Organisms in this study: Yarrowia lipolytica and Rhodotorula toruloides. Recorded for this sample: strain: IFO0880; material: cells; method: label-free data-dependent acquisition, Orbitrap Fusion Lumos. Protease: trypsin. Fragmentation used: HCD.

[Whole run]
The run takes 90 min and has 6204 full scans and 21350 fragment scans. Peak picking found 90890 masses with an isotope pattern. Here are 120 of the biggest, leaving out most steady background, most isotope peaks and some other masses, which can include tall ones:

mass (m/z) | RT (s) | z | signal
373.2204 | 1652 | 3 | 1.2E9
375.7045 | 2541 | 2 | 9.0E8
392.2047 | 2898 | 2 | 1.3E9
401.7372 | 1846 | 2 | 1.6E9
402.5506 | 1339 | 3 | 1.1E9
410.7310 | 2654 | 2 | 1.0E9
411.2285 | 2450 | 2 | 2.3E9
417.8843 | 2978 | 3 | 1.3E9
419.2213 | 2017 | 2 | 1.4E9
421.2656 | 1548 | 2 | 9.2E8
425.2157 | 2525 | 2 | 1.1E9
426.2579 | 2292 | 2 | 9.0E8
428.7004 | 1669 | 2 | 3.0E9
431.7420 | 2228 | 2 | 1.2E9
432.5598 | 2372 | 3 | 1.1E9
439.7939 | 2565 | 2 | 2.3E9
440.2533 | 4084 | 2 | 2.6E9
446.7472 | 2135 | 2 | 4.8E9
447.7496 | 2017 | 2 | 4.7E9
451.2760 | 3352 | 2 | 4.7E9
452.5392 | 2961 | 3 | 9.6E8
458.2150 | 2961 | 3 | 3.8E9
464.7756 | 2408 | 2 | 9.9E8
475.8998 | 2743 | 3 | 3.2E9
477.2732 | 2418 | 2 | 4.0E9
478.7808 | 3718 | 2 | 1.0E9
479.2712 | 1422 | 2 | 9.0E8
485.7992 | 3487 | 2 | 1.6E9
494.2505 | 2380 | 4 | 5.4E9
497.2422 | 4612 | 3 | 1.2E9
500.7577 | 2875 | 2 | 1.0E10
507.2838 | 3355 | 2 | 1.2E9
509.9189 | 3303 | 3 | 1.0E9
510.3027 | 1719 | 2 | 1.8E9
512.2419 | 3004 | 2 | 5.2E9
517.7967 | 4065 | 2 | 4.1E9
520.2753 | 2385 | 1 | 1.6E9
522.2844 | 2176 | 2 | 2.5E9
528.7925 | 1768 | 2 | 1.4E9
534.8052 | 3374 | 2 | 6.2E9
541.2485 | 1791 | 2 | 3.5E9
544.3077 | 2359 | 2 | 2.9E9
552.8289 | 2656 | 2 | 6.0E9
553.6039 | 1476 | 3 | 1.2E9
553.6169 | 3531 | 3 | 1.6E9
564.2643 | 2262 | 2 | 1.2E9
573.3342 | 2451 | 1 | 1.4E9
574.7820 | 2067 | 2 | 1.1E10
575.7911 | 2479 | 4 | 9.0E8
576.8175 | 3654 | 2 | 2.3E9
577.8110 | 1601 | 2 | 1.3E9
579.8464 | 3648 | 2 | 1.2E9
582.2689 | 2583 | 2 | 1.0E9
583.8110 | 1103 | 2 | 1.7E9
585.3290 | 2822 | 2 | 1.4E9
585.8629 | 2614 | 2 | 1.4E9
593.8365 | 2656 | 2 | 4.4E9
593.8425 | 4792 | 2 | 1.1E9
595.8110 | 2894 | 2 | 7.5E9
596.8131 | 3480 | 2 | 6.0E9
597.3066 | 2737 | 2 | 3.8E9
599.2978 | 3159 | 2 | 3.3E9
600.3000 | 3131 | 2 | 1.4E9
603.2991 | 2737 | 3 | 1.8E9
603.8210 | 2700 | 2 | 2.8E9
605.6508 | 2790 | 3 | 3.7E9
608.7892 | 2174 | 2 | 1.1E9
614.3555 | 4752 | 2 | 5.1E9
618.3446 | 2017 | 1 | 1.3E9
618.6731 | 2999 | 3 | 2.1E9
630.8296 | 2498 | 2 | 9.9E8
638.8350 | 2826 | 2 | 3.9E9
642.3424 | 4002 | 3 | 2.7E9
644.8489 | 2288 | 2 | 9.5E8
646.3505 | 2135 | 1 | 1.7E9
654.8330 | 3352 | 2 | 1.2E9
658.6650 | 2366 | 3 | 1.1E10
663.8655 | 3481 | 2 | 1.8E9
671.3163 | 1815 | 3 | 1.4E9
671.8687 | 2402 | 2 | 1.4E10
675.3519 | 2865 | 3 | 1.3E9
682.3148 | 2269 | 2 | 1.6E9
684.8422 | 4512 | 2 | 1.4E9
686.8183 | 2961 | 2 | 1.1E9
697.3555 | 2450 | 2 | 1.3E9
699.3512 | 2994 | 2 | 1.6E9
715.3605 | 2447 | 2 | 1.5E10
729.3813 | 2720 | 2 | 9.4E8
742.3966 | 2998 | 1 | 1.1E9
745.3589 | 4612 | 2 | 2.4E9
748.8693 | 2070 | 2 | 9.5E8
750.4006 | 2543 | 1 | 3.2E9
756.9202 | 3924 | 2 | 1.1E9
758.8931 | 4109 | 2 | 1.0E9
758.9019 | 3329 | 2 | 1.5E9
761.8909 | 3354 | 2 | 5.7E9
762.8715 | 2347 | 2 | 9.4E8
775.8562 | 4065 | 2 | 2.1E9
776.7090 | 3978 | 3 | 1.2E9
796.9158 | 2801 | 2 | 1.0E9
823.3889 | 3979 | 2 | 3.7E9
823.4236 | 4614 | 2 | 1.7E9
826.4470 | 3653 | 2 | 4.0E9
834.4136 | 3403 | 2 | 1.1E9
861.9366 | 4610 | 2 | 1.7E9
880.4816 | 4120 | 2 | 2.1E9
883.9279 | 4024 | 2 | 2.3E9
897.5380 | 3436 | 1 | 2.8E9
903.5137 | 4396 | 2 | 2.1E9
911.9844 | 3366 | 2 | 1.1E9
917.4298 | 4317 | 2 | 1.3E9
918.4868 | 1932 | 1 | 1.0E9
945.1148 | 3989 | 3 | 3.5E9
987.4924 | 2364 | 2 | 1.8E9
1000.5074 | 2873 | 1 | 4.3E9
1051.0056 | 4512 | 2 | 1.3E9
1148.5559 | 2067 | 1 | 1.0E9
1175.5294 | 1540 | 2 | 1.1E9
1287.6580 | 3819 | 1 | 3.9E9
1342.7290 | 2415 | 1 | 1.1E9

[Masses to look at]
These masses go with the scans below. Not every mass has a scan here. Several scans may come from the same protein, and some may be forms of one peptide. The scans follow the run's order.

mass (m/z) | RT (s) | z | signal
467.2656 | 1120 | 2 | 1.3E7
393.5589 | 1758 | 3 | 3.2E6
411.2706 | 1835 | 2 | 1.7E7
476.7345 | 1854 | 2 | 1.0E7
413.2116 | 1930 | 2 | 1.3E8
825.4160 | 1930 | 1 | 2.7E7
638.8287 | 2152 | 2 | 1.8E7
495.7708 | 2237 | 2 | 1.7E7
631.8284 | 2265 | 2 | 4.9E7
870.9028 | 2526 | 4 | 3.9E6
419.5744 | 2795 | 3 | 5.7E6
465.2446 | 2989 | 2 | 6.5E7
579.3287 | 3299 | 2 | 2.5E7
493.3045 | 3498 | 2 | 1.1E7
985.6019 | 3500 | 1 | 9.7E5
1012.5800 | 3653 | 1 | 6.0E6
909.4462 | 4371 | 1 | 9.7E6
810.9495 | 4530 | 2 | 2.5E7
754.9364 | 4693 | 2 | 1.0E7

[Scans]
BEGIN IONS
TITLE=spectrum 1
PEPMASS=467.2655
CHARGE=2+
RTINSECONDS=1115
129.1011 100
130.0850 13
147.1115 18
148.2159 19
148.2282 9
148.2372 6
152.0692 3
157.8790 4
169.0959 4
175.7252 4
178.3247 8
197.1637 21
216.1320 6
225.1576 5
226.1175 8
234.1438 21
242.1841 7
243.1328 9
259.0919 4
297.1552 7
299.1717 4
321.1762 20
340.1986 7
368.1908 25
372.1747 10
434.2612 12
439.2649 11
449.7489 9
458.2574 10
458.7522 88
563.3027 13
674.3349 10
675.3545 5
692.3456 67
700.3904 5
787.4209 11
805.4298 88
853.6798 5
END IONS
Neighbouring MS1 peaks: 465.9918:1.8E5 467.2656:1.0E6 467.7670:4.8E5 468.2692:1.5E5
Peptide matches:
1) KLEELSSK - 99%
Peak annotations:
129.1011: y(1)-18
130.0850: y(1)-17
147.1115: y(1)
216.1320: y(2)-18
225.1576: b(2)-17
234.1438: y(2)
242.1841: b(2)
243.1328: int. LE
259.0919: int. EE
321.1762: y(3)
372.1747: int. LEE
434.2612: y(4)
458.2574: precursor-18^2
458.7522: precursor-17^2
563.3027: y(5)
674.3349: y(6)-18
692.3456: y(6)
700.3904: b(6)
787.4209: b(7)
805.4298: y(7)

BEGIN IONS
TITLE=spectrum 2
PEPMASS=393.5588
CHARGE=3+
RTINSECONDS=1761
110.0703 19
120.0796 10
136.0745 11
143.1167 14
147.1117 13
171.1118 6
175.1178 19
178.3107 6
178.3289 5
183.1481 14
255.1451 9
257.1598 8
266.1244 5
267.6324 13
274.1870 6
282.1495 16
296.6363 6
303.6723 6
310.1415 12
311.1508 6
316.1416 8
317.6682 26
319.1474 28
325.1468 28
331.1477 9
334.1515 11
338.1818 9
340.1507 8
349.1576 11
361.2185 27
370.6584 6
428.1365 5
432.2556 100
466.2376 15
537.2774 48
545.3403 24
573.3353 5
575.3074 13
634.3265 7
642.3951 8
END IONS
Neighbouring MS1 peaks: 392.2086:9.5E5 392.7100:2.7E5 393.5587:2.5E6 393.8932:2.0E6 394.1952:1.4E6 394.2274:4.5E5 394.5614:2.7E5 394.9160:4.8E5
Peptide matches:
1) SLHQAPIASVR - 99%
Peak annotations:
110.0703: Imm-H
175.1178: y(1)
257.1598: y(2)-17
266.1244: int. HQ
274.1870: y(2)
317.6682: b(6)^2
338.1818: b(3)
361.2185: y(3)
432.2556: y(4)
466.2376: b(4)
537.2774: b(5)
545.3403: y(5)
634.3265: b(6)
642.3951: y(6)

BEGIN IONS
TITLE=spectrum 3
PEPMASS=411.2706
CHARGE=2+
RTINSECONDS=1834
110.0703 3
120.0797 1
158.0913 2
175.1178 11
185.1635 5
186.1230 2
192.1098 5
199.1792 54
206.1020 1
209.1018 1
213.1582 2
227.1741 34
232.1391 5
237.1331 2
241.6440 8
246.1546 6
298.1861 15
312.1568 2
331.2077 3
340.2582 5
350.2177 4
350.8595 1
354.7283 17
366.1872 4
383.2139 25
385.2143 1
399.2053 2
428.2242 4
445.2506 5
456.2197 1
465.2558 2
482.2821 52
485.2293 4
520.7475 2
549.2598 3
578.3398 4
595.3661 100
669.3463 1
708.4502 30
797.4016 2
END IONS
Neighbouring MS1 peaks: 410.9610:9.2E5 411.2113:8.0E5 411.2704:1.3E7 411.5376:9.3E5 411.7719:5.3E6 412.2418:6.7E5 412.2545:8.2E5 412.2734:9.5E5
Peptide matches:
1) ILIVHAR - 95%
Peak annotations:
110.0703: Imm-H
158.0913: y(1)-17
175.1178: y(1)
185.1635: int. IV-28
199.1792: a(2)
209.1018: int. HA
213.1582: int. IV
227.1741: b(2)
237.1331: int. VH
241.6440: y(4)^2
246.1546: y(2)
298.1861: y(5)^2
340.2582: b(3)
350.2177: int. IVH
354.7283: y(6)^2
366.1872: y(3)-17
383.2139: y(3)
465.2558: y(4)-17
482.2821: y(4)
578.3398: y(5)-17
595.3661: y(5)
708.4502: y(6)

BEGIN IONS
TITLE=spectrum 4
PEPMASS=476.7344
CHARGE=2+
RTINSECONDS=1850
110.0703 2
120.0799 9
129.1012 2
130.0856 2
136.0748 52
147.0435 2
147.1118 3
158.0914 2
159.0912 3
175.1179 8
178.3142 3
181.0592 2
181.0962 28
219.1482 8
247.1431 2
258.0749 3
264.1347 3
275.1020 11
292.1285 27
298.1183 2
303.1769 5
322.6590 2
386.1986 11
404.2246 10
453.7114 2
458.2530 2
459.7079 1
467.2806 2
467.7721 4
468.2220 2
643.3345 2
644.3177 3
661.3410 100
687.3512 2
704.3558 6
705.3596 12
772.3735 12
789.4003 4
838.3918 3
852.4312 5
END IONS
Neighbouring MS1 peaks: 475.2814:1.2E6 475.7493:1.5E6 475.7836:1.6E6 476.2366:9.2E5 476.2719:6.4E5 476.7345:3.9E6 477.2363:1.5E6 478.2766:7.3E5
Peptide matches:
1) YQWATGAR - 85%
Peak annotations:
136.0748: Imm-Y
158.0914: y(1)-17
159.0912: Imm-W
175.1179: y(1)
264.1347: a(2)
275.1020: b(2)-17
292.1285: b(2)
303.1769: y(3)
322.6590: y(6)-17^2
386.1986: y(7)-18^2
404.2246: y(4)
468.2220: precursor-17^2
643.3345: y(6)-18
644.3177: y(6)-17
661.3410: y(6)
772.3735: y(7)-17
789.4003: y(7)

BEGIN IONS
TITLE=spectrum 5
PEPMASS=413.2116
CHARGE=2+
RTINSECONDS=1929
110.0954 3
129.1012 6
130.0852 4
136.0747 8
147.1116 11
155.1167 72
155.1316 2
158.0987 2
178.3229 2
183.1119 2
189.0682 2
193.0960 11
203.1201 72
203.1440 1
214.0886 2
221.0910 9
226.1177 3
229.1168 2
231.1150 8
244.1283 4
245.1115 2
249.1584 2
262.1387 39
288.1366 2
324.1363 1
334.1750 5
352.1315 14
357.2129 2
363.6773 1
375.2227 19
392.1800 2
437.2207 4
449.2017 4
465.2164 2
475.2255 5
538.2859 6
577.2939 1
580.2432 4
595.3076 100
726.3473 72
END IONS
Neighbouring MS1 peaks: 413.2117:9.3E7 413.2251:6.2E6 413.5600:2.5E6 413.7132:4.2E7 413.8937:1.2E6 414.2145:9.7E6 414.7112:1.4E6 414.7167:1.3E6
Peptide matches:
1) VMGYIDK - 99%
Peak annotations:
129.1012: y(1)-18
130.0852: y(1)-17
136.0747: Imm-Y
147.1116: y(1)
189.0682: int. MG
193.0960: int. GY-28
203.1201: a(2)
221.0910: int. GY
229.1168: int. ID
231.1150: b(2)
244.1283: y(2)-18
245.1115: y(2)-17
262.1387: y(2)
288.1366: b(3)
334.1750: int. GYI
352.1315: int. MGY
357.2129: y(3)-18
363.6773: y(6)^2
375.2227: y(3)
392.1800: int. YID
449.2017: int. GYID
465.2164: int. MGYI
538.2859: y(4)
577.2939: y(5)-18
595.3076: y(5)
726.3473: y(6)

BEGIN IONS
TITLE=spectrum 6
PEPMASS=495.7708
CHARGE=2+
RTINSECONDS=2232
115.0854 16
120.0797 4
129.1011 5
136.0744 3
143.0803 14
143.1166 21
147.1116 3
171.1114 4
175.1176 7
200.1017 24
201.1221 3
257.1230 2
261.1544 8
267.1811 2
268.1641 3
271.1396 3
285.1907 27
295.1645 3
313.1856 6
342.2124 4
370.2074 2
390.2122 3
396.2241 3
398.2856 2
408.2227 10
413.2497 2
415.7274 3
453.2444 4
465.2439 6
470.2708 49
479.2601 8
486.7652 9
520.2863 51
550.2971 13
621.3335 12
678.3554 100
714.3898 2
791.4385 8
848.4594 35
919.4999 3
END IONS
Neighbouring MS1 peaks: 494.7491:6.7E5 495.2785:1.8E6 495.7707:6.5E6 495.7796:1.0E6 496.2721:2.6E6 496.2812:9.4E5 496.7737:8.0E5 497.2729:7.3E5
Peptide matches:
1) AAGIGAAAFNK - 99%
Peak annotations:
115.0854: a(2)
120.0797: Imm-F
129.1011: y(1)-18
143.0803: b(2)
143.1166: int. GI-28
147.1116: y(1)
171.1114: int. GI
200.1017: b(3)
261.1544: y(2)
271.1396: int. GAAA
285.1907: a(4)
313.1856: b(4)
342.2124: a(5)
370.2074: b(5)
390.2122: y(3)-18
396.2241: y(8)^2
408.2227: y(3)
479.2601: y(4)
486.7652: precursor-18^2
550.2971: y(5)
621.3335: y(6)
678.3554: y(7)
791.4385: y(8)
848.4594: y(9)
919.4999: y(10)

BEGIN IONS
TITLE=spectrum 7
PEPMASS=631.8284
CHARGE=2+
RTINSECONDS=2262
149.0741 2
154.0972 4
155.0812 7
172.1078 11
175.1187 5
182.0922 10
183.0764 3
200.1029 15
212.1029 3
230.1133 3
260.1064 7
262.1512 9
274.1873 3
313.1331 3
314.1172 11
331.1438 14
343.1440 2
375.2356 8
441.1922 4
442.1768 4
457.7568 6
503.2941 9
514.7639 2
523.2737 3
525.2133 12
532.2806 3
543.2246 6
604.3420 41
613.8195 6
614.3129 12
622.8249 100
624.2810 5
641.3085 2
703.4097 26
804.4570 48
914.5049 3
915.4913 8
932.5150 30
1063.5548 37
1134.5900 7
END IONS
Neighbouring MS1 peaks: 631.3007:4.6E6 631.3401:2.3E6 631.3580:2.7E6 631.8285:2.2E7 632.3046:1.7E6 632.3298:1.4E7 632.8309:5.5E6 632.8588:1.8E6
Peptide matches:
1) QAMQTVTQLSR - 99%
Peak annotations:
172.1078: a(2)
175.1187: y(1)
182.0922: b(2)-18
183.0764: b(2)-17
200.1029: b(2)
212.1029: int. QT-18
230.1133: int. QT
260.1064: int. MQ
262.1512: y(2)
313.1331: b(3)-18
314.1172: b(3)-17
331.1438: b(3)
375.2356: y(3)
441.1922: b(4)-18
442.1768: b(4)-17
457.7568: y(8)-18^2
503.2941: y(4)
523.2737: y(9)-18^2
532.2806: y(9)^2
543.2246: b(5)-17
604.3420: y(5)
622.8249: precursor-18^2
641.3085: b(6)-18
703.4097: y(6)
804.4570: y(7)
914.5049: y(8)-18
915.4913: y(8)-17
932.5150: y(8)
1063.5548: y(9)
1134.5900: y(10)

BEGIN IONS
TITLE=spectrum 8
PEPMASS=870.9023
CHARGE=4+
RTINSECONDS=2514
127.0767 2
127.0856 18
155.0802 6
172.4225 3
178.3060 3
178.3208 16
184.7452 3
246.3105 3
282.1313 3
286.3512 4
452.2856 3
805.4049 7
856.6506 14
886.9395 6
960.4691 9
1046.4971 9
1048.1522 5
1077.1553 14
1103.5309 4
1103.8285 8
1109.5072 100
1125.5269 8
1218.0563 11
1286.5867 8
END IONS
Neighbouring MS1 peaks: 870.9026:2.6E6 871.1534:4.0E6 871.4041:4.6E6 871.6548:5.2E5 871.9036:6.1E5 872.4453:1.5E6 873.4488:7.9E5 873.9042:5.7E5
Peptide matches:
1) GPPSQQQWHGQSAGDFYSTTTAPPRDNEPPAR - 90%
Peak annotations:
127.0856: a(2)
155.0802: b(2)
805.4049: y(15)^2
856.6506: y(31)^4
886.9395: y(16)^2
960.4691: y(17)^2
1046.4971: b(9)
1048.1522: y(28)^3
1077.1553: y(29)^3
1109.5072: y(30)^3
1125.5269: y(21)^2
1218.0563: y(23)^2
1286.5867: y(24)^2

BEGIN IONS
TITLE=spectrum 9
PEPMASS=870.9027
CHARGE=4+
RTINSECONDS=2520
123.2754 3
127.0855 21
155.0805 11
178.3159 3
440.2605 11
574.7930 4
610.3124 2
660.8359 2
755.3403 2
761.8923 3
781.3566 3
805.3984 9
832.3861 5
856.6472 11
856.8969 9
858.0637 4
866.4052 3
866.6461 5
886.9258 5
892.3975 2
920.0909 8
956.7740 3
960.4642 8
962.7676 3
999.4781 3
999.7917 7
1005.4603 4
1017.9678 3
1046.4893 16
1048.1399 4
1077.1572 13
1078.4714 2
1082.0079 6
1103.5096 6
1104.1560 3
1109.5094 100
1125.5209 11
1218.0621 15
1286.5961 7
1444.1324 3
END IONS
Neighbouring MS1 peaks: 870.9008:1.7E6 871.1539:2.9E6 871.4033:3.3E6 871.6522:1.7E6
The same precursor as scan 8 and at about the same time. The peaks in common include that scan's y(17)^2, y(21)^2, y(23)^2, y(24)^2, y(28)^3, y(29)^3, y(30)^3 and y(31)^4.
Peptide matches:
1) GPPSQQQWHGQSAGDFYSTTTAPPRDNEPPAR - 99%
Peak annotations:
127.0855: a(2)
155.0805: b(2)
440.2605: y(4)
574.7930: y(10)^2
610.3124: y(11)^2
660.8359: y(12)^2
755.3403: int. PSQQQW
805.3984: y(15)^2
832.3861: y(30)^4
856.6472: y(31)^4
856.8969: y(31)^4 iso1
858.0637: y(24)^3
866.4052: precursor-18^4
866.6461: precursor-17^4
886.9258: y(16)^2
892.3975: b(8)-17
920.0909: y(25)^3
960.4642: y(17)^2
962.7676: y(26)^3
1005.4603: y(27)^3
1017.9678: y(18)^2
1046.4893: b(9)
1048.1399: y(28)^3
1077.1572: y(29)^3
1082.0079: y(20)^2
1103.5096: b(10)
1109.5094: y(30)^3
1125.5209: y(21)^2
1218.0621: y(23)^2
1286.5961: y(24)^2

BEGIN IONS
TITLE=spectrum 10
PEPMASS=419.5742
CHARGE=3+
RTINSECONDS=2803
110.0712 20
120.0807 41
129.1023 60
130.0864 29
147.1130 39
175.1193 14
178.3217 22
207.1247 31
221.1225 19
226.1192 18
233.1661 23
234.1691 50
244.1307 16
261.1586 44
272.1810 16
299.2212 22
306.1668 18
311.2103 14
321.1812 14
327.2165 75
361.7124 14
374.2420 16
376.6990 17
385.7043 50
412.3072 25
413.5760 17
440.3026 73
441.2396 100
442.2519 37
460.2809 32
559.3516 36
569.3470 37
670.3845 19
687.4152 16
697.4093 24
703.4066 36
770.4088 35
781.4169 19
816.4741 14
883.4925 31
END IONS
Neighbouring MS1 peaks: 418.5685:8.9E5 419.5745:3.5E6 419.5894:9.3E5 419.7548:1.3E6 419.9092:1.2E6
Peptide matches:
1) RFHLSELINK - 99%
Peak annotations:
110.0712: Imm-H
120.0807: Imm-F
129.1023: y(1)-18
130.0864: y(1)-17
147.1130: y(1)
221.1225: b(3)^2
244.1307: y(2)-17
261.1586: y(2)
321.1812: b(5)^2
374.2420: y(3)
376.6990: b(6)-18^2
385.7043: b(6)^2
413.5760: precursor-18^3
441.2396: b(3)
442.2519: b(7)^2
703.4066: y(6)
770.4088: b(6)
816.4741: y(7)
883.4925: b(7)
Apparently also in the isolation window: RAVLEQVEALK (3+), giving b(3) 327.2165, b(4) 440.3026, y(4) 460.2809, y(5) 559.3516, b(5) 569.3470, b(6) 697.4093

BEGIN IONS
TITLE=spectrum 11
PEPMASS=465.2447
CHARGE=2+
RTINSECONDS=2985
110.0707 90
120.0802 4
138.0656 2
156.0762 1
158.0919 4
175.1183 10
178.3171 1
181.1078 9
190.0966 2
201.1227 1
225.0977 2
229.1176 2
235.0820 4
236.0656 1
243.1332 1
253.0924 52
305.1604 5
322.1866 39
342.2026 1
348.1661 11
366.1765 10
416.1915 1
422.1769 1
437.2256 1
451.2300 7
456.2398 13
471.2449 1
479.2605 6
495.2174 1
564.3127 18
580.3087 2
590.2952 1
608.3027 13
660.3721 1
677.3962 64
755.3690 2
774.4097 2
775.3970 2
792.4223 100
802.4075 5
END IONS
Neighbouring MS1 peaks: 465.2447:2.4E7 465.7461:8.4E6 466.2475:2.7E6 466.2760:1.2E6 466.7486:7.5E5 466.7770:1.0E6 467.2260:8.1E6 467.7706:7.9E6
Peptide matches:
1) HDLLEFR - 99%
Peak annotations:
110.0707: Imm-H
120.0802: Imm-F
158.0919: y(1)-17
175.1183: y(1)
201.1227: int. DL-28
225.0977: a(2)
229.1176: int. DL
235.0820: b(2)-18
243.1332: int. LE
253.0924: b(2)
305.1604: y(2)-17
322.1866: y(2)
342.2026: int. DLL
348.1661: b(3)-18
366.1765: b(3)
451.2300: y(3)
456.2398: precursor-18^2
471.2449: int. DLLE
479.2605: b(4)
564.3127: y(4)
580.3087: a(5)
590.2952: b(5)-18
608.3027: b(5)
660.3721: y(5)-17
677.3962: y(5)
755.3690: b(6)
774.4097: y(6)-18
775.3970: y(6)-17
792.4223: y(6)

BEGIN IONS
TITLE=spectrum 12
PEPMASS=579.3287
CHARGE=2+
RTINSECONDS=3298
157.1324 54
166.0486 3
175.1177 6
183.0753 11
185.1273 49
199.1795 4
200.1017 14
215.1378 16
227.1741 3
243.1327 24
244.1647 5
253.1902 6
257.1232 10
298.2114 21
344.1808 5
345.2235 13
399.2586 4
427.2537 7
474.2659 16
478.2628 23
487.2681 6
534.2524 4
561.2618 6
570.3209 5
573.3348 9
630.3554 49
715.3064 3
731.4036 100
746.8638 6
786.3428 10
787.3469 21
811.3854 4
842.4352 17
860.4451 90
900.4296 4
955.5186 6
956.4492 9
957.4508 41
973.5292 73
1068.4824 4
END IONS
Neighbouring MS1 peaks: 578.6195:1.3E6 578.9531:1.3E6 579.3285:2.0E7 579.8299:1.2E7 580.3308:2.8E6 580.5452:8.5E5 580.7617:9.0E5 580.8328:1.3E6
Peptide matches:
1) ALLETGVEGIR - 99%
Peak annotations:
157.1324: a(2)
175.1177: y(1)
185.1273: b(2)
199.1795: int. LL-28
215.1378: int. LE-28
227.1741: int. LL
243.1327: int. LE
298.2114: b(3)
344.1808: int. LET
345.2235: y(3)
399.2586: a(4)
427.2537: b(4)
474.2659: y(4)
478.2628: y(9)-18^2
487.2681: y(9)^2
570.3209: precursor-18^2
573.3348: y(5)
630.3554: y(6)
731.4036: y(7)
842.4352: y(8)-18
860.4451: y(8)
955.5186: y(9)-18
973.5292: y(9)

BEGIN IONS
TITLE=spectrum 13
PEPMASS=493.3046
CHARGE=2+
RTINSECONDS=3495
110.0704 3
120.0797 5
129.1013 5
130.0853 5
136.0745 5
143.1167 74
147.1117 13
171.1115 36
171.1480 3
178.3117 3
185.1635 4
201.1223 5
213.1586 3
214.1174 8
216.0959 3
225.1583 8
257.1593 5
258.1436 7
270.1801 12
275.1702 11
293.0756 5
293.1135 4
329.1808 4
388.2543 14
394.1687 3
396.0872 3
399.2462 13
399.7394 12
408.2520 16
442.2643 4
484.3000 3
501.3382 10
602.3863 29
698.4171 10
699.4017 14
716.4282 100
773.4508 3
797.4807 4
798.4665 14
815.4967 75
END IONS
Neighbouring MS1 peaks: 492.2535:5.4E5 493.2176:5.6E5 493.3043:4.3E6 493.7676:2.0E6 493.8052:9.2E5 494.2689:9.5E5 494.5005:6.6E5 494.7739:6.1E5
Peptide matches:
1) GLVNTLLQK - 99%
Peak annotations:
129.1013: y(1)-18
130.0853: y(1)-17
143.1167: a(2)
147.1117: y(1)
171.1115: b(2)
185.1635: int. LV-28
213.1586: int. LV
214.1174: int. VN
216.0959: int. NT
257.1593: y(2)-18
258.1436: y(2)-17
270.1801: b(3)
275.1702: y(2)
329.1808: int. NTL
388.2543: y(3)
399.2462: y(7)-18^2
399.7394: y(7)-17^2
408.2520: y(7)^2
442.2643: int. NTLL
484.3000: precursor-18^2
501.3382: y(4)
602.3863: y(5)
698.4171: y(6)-18
699.4017: y(6)-17
716.4282: y(6)
797.4807: y(7)-18
798.4665: y(7)-17
815.4967: y(7)

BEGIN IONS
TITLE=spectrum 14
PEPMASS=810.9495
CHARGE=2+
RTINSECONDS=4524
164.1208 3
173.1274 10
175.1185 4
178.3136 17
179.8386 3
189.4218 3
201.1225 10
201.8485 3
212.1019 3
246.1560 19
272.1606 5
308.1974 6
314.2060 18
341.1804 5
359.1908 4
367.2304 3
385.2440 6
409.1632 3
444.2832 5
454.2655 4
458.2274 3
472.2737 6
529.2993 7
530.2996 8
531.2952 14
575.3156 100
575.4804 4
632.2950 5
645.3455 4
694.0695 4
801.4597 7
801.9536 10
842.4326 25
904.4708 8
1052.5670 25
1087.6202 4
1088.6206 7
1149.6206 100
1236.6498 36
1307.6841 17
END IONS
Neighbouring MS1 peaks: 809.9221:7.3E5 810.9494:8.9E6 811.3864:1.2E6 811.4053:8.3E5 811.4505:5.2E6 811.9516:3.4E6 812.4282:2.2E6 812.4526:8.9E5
Peptide matches:
1) SLLASPPLPLSSPDAR - 99%
Peak annotations:
173.1274: a(2)
175.1185: y(1)
201.1225: b(2)
246.1560: y(2)
272.1606: int. LAS
308.1974: int. PPL
314.2060: b(3)
367.2304: b(4)-18
385.2440: b(4)
454.2655: b(5)-18
458.2274: y(4)
472.2737: b(5)
575.3156: y(11)^2
632.2950: y(6)
645.3455: y(13)-18^2
801.9536: precursor-18^2
842.4326: y(8)
1052.5670: y(10)
1149.6206: y(11)
1236.6498: y(12)
1307.6841: y(13)

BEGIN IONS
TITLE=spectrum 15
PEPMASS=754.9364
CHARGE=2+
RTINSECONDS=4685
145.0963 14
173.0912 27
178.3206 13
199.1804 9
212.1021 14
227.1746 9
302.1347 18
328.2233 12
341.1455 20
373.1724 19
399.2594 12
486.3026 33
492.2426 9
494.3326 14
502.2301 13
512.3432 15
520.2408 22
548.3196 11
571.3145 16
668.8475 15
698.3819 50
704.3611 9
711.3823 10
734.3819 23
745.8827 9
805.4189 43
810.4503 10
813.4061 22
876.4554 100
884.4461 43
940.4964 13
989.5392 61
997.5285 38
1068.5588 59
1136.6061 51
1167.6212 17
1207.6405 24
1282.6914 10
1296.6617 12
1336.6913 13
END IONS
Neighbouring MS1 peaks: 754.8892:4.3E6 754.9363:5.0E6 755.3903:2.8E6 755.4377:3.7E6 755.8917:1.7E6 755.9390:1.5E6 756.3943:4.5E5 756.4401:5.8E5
Peptide matches:
1) LLTLAIADPDPTIR - 99%
Peak annotations:
199.1804: a(2)
227.1746: b(2)
328.2233: b(3)
399.2594: int. LTLA
486.3026: y(4)
494.3326: b(5)-18
512.3432: b(5)
698.3819: y(6)
813.4061: y(7)
884.4461: y(8)
997.5285: y(9)
1068.5588: y(10)
1282.6914: y(12)

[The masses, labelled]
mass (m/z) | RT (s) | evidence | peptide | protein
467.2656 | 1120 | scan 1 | KLEELSSK | Clathrin heavy chain (A0A0K3CHW1)
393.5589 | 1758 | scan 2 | SLHQAPIASVR | YTM1
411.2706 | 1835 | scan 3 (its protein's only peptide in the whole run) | ILIVHAR | 6,7-dimethyl-8-ribityllumazine synthase (A0A511KDX7) (rests on one peptide)
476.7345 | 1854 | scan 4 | YQWATGAR | Serine/threonine-protein kinase TOR (A0A0K3C9A5)
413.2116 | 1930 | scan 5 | VMGYIDK | Clathrin heavy chain (A0A0K3CHW1)
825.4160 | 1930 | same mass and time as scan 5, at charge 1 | VMGYIDK | Clathrin heavy chain (A0A0K3CHW1)
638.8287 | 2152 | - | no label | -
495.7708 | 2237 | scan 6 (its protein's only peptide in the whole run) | AAGIGAAAFNK | phosphatidate phosphatase (A0A0K3C714) (rests on one peptide)
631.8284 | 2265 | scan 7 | QAMQTVTQLSR | Serine/threonine-protein kinase TOR (A0A0K3C9A5)
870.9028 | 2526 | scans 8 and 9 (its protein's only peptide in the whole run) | GPPSQQQWHGQSAGDFYSTTTAPPRDNEPPAR | FGENESH: predicted gene_17.86 protein (A0A0K3CRN6) (rests on one peptide)
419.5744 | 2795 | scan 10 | RFHLSELINK | YTM1
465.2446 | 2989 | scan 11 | HDLLEFR | Clathrin heavy chain (A0A0K3CHW1)
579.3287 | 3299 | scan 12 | ALLETGVEGIR | Mitochondrial outer membrane transport complex Sam37/metaxin N-terminal domain-containing protein (A0A0K3CH45)
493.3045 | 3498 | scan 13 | GLVNTLLQK | Serine/threonine-protein kinase TOR (A0A0K3C9A5)
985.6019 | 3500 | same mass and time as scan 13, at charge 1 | GLVNTLLQK | Serine/threonine-protein kinase TOR (A0A0K3C9A5)
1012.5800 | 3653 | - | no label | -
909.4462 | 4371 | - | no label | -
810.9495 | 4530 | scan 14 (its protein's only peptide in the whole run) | SLLASPPLPLSSPDAR | phosphoserine transaminase (A0A0K3CE89) (rests on one peptide)
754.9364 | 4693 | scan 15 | LLTLAIADPDPTIR | Serine/threonine-protein kinase TOR (A0A0K3C9A5)

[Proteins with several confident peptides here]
- Scans 1, 5 and 11: 3 peptides of Clathrin heavy chain (FGENESH: predicted gene_5.177, A0A0K3CHW1). These scans cover residues 1053-1059, 1515-1521 and 1629-1636 of its 1662 residues.
- Scans 2 and 10: 2 peptides of Ribosome biogenesis protein YTM1 (YTM1, A0A511KDF0). These scans cover residues 389-398 and 556-566 of its 816 residues.
- Scans 4, 7, 13 and 15: 4 peptides of Serine/threonine-protein kinase TOR (FGENESH: predicted gene_2.130, A0A0K3C9A5). These scans cover residues 562-575, 1025-1035, 1588-1595 and 2039-2047 of its 2364 residues.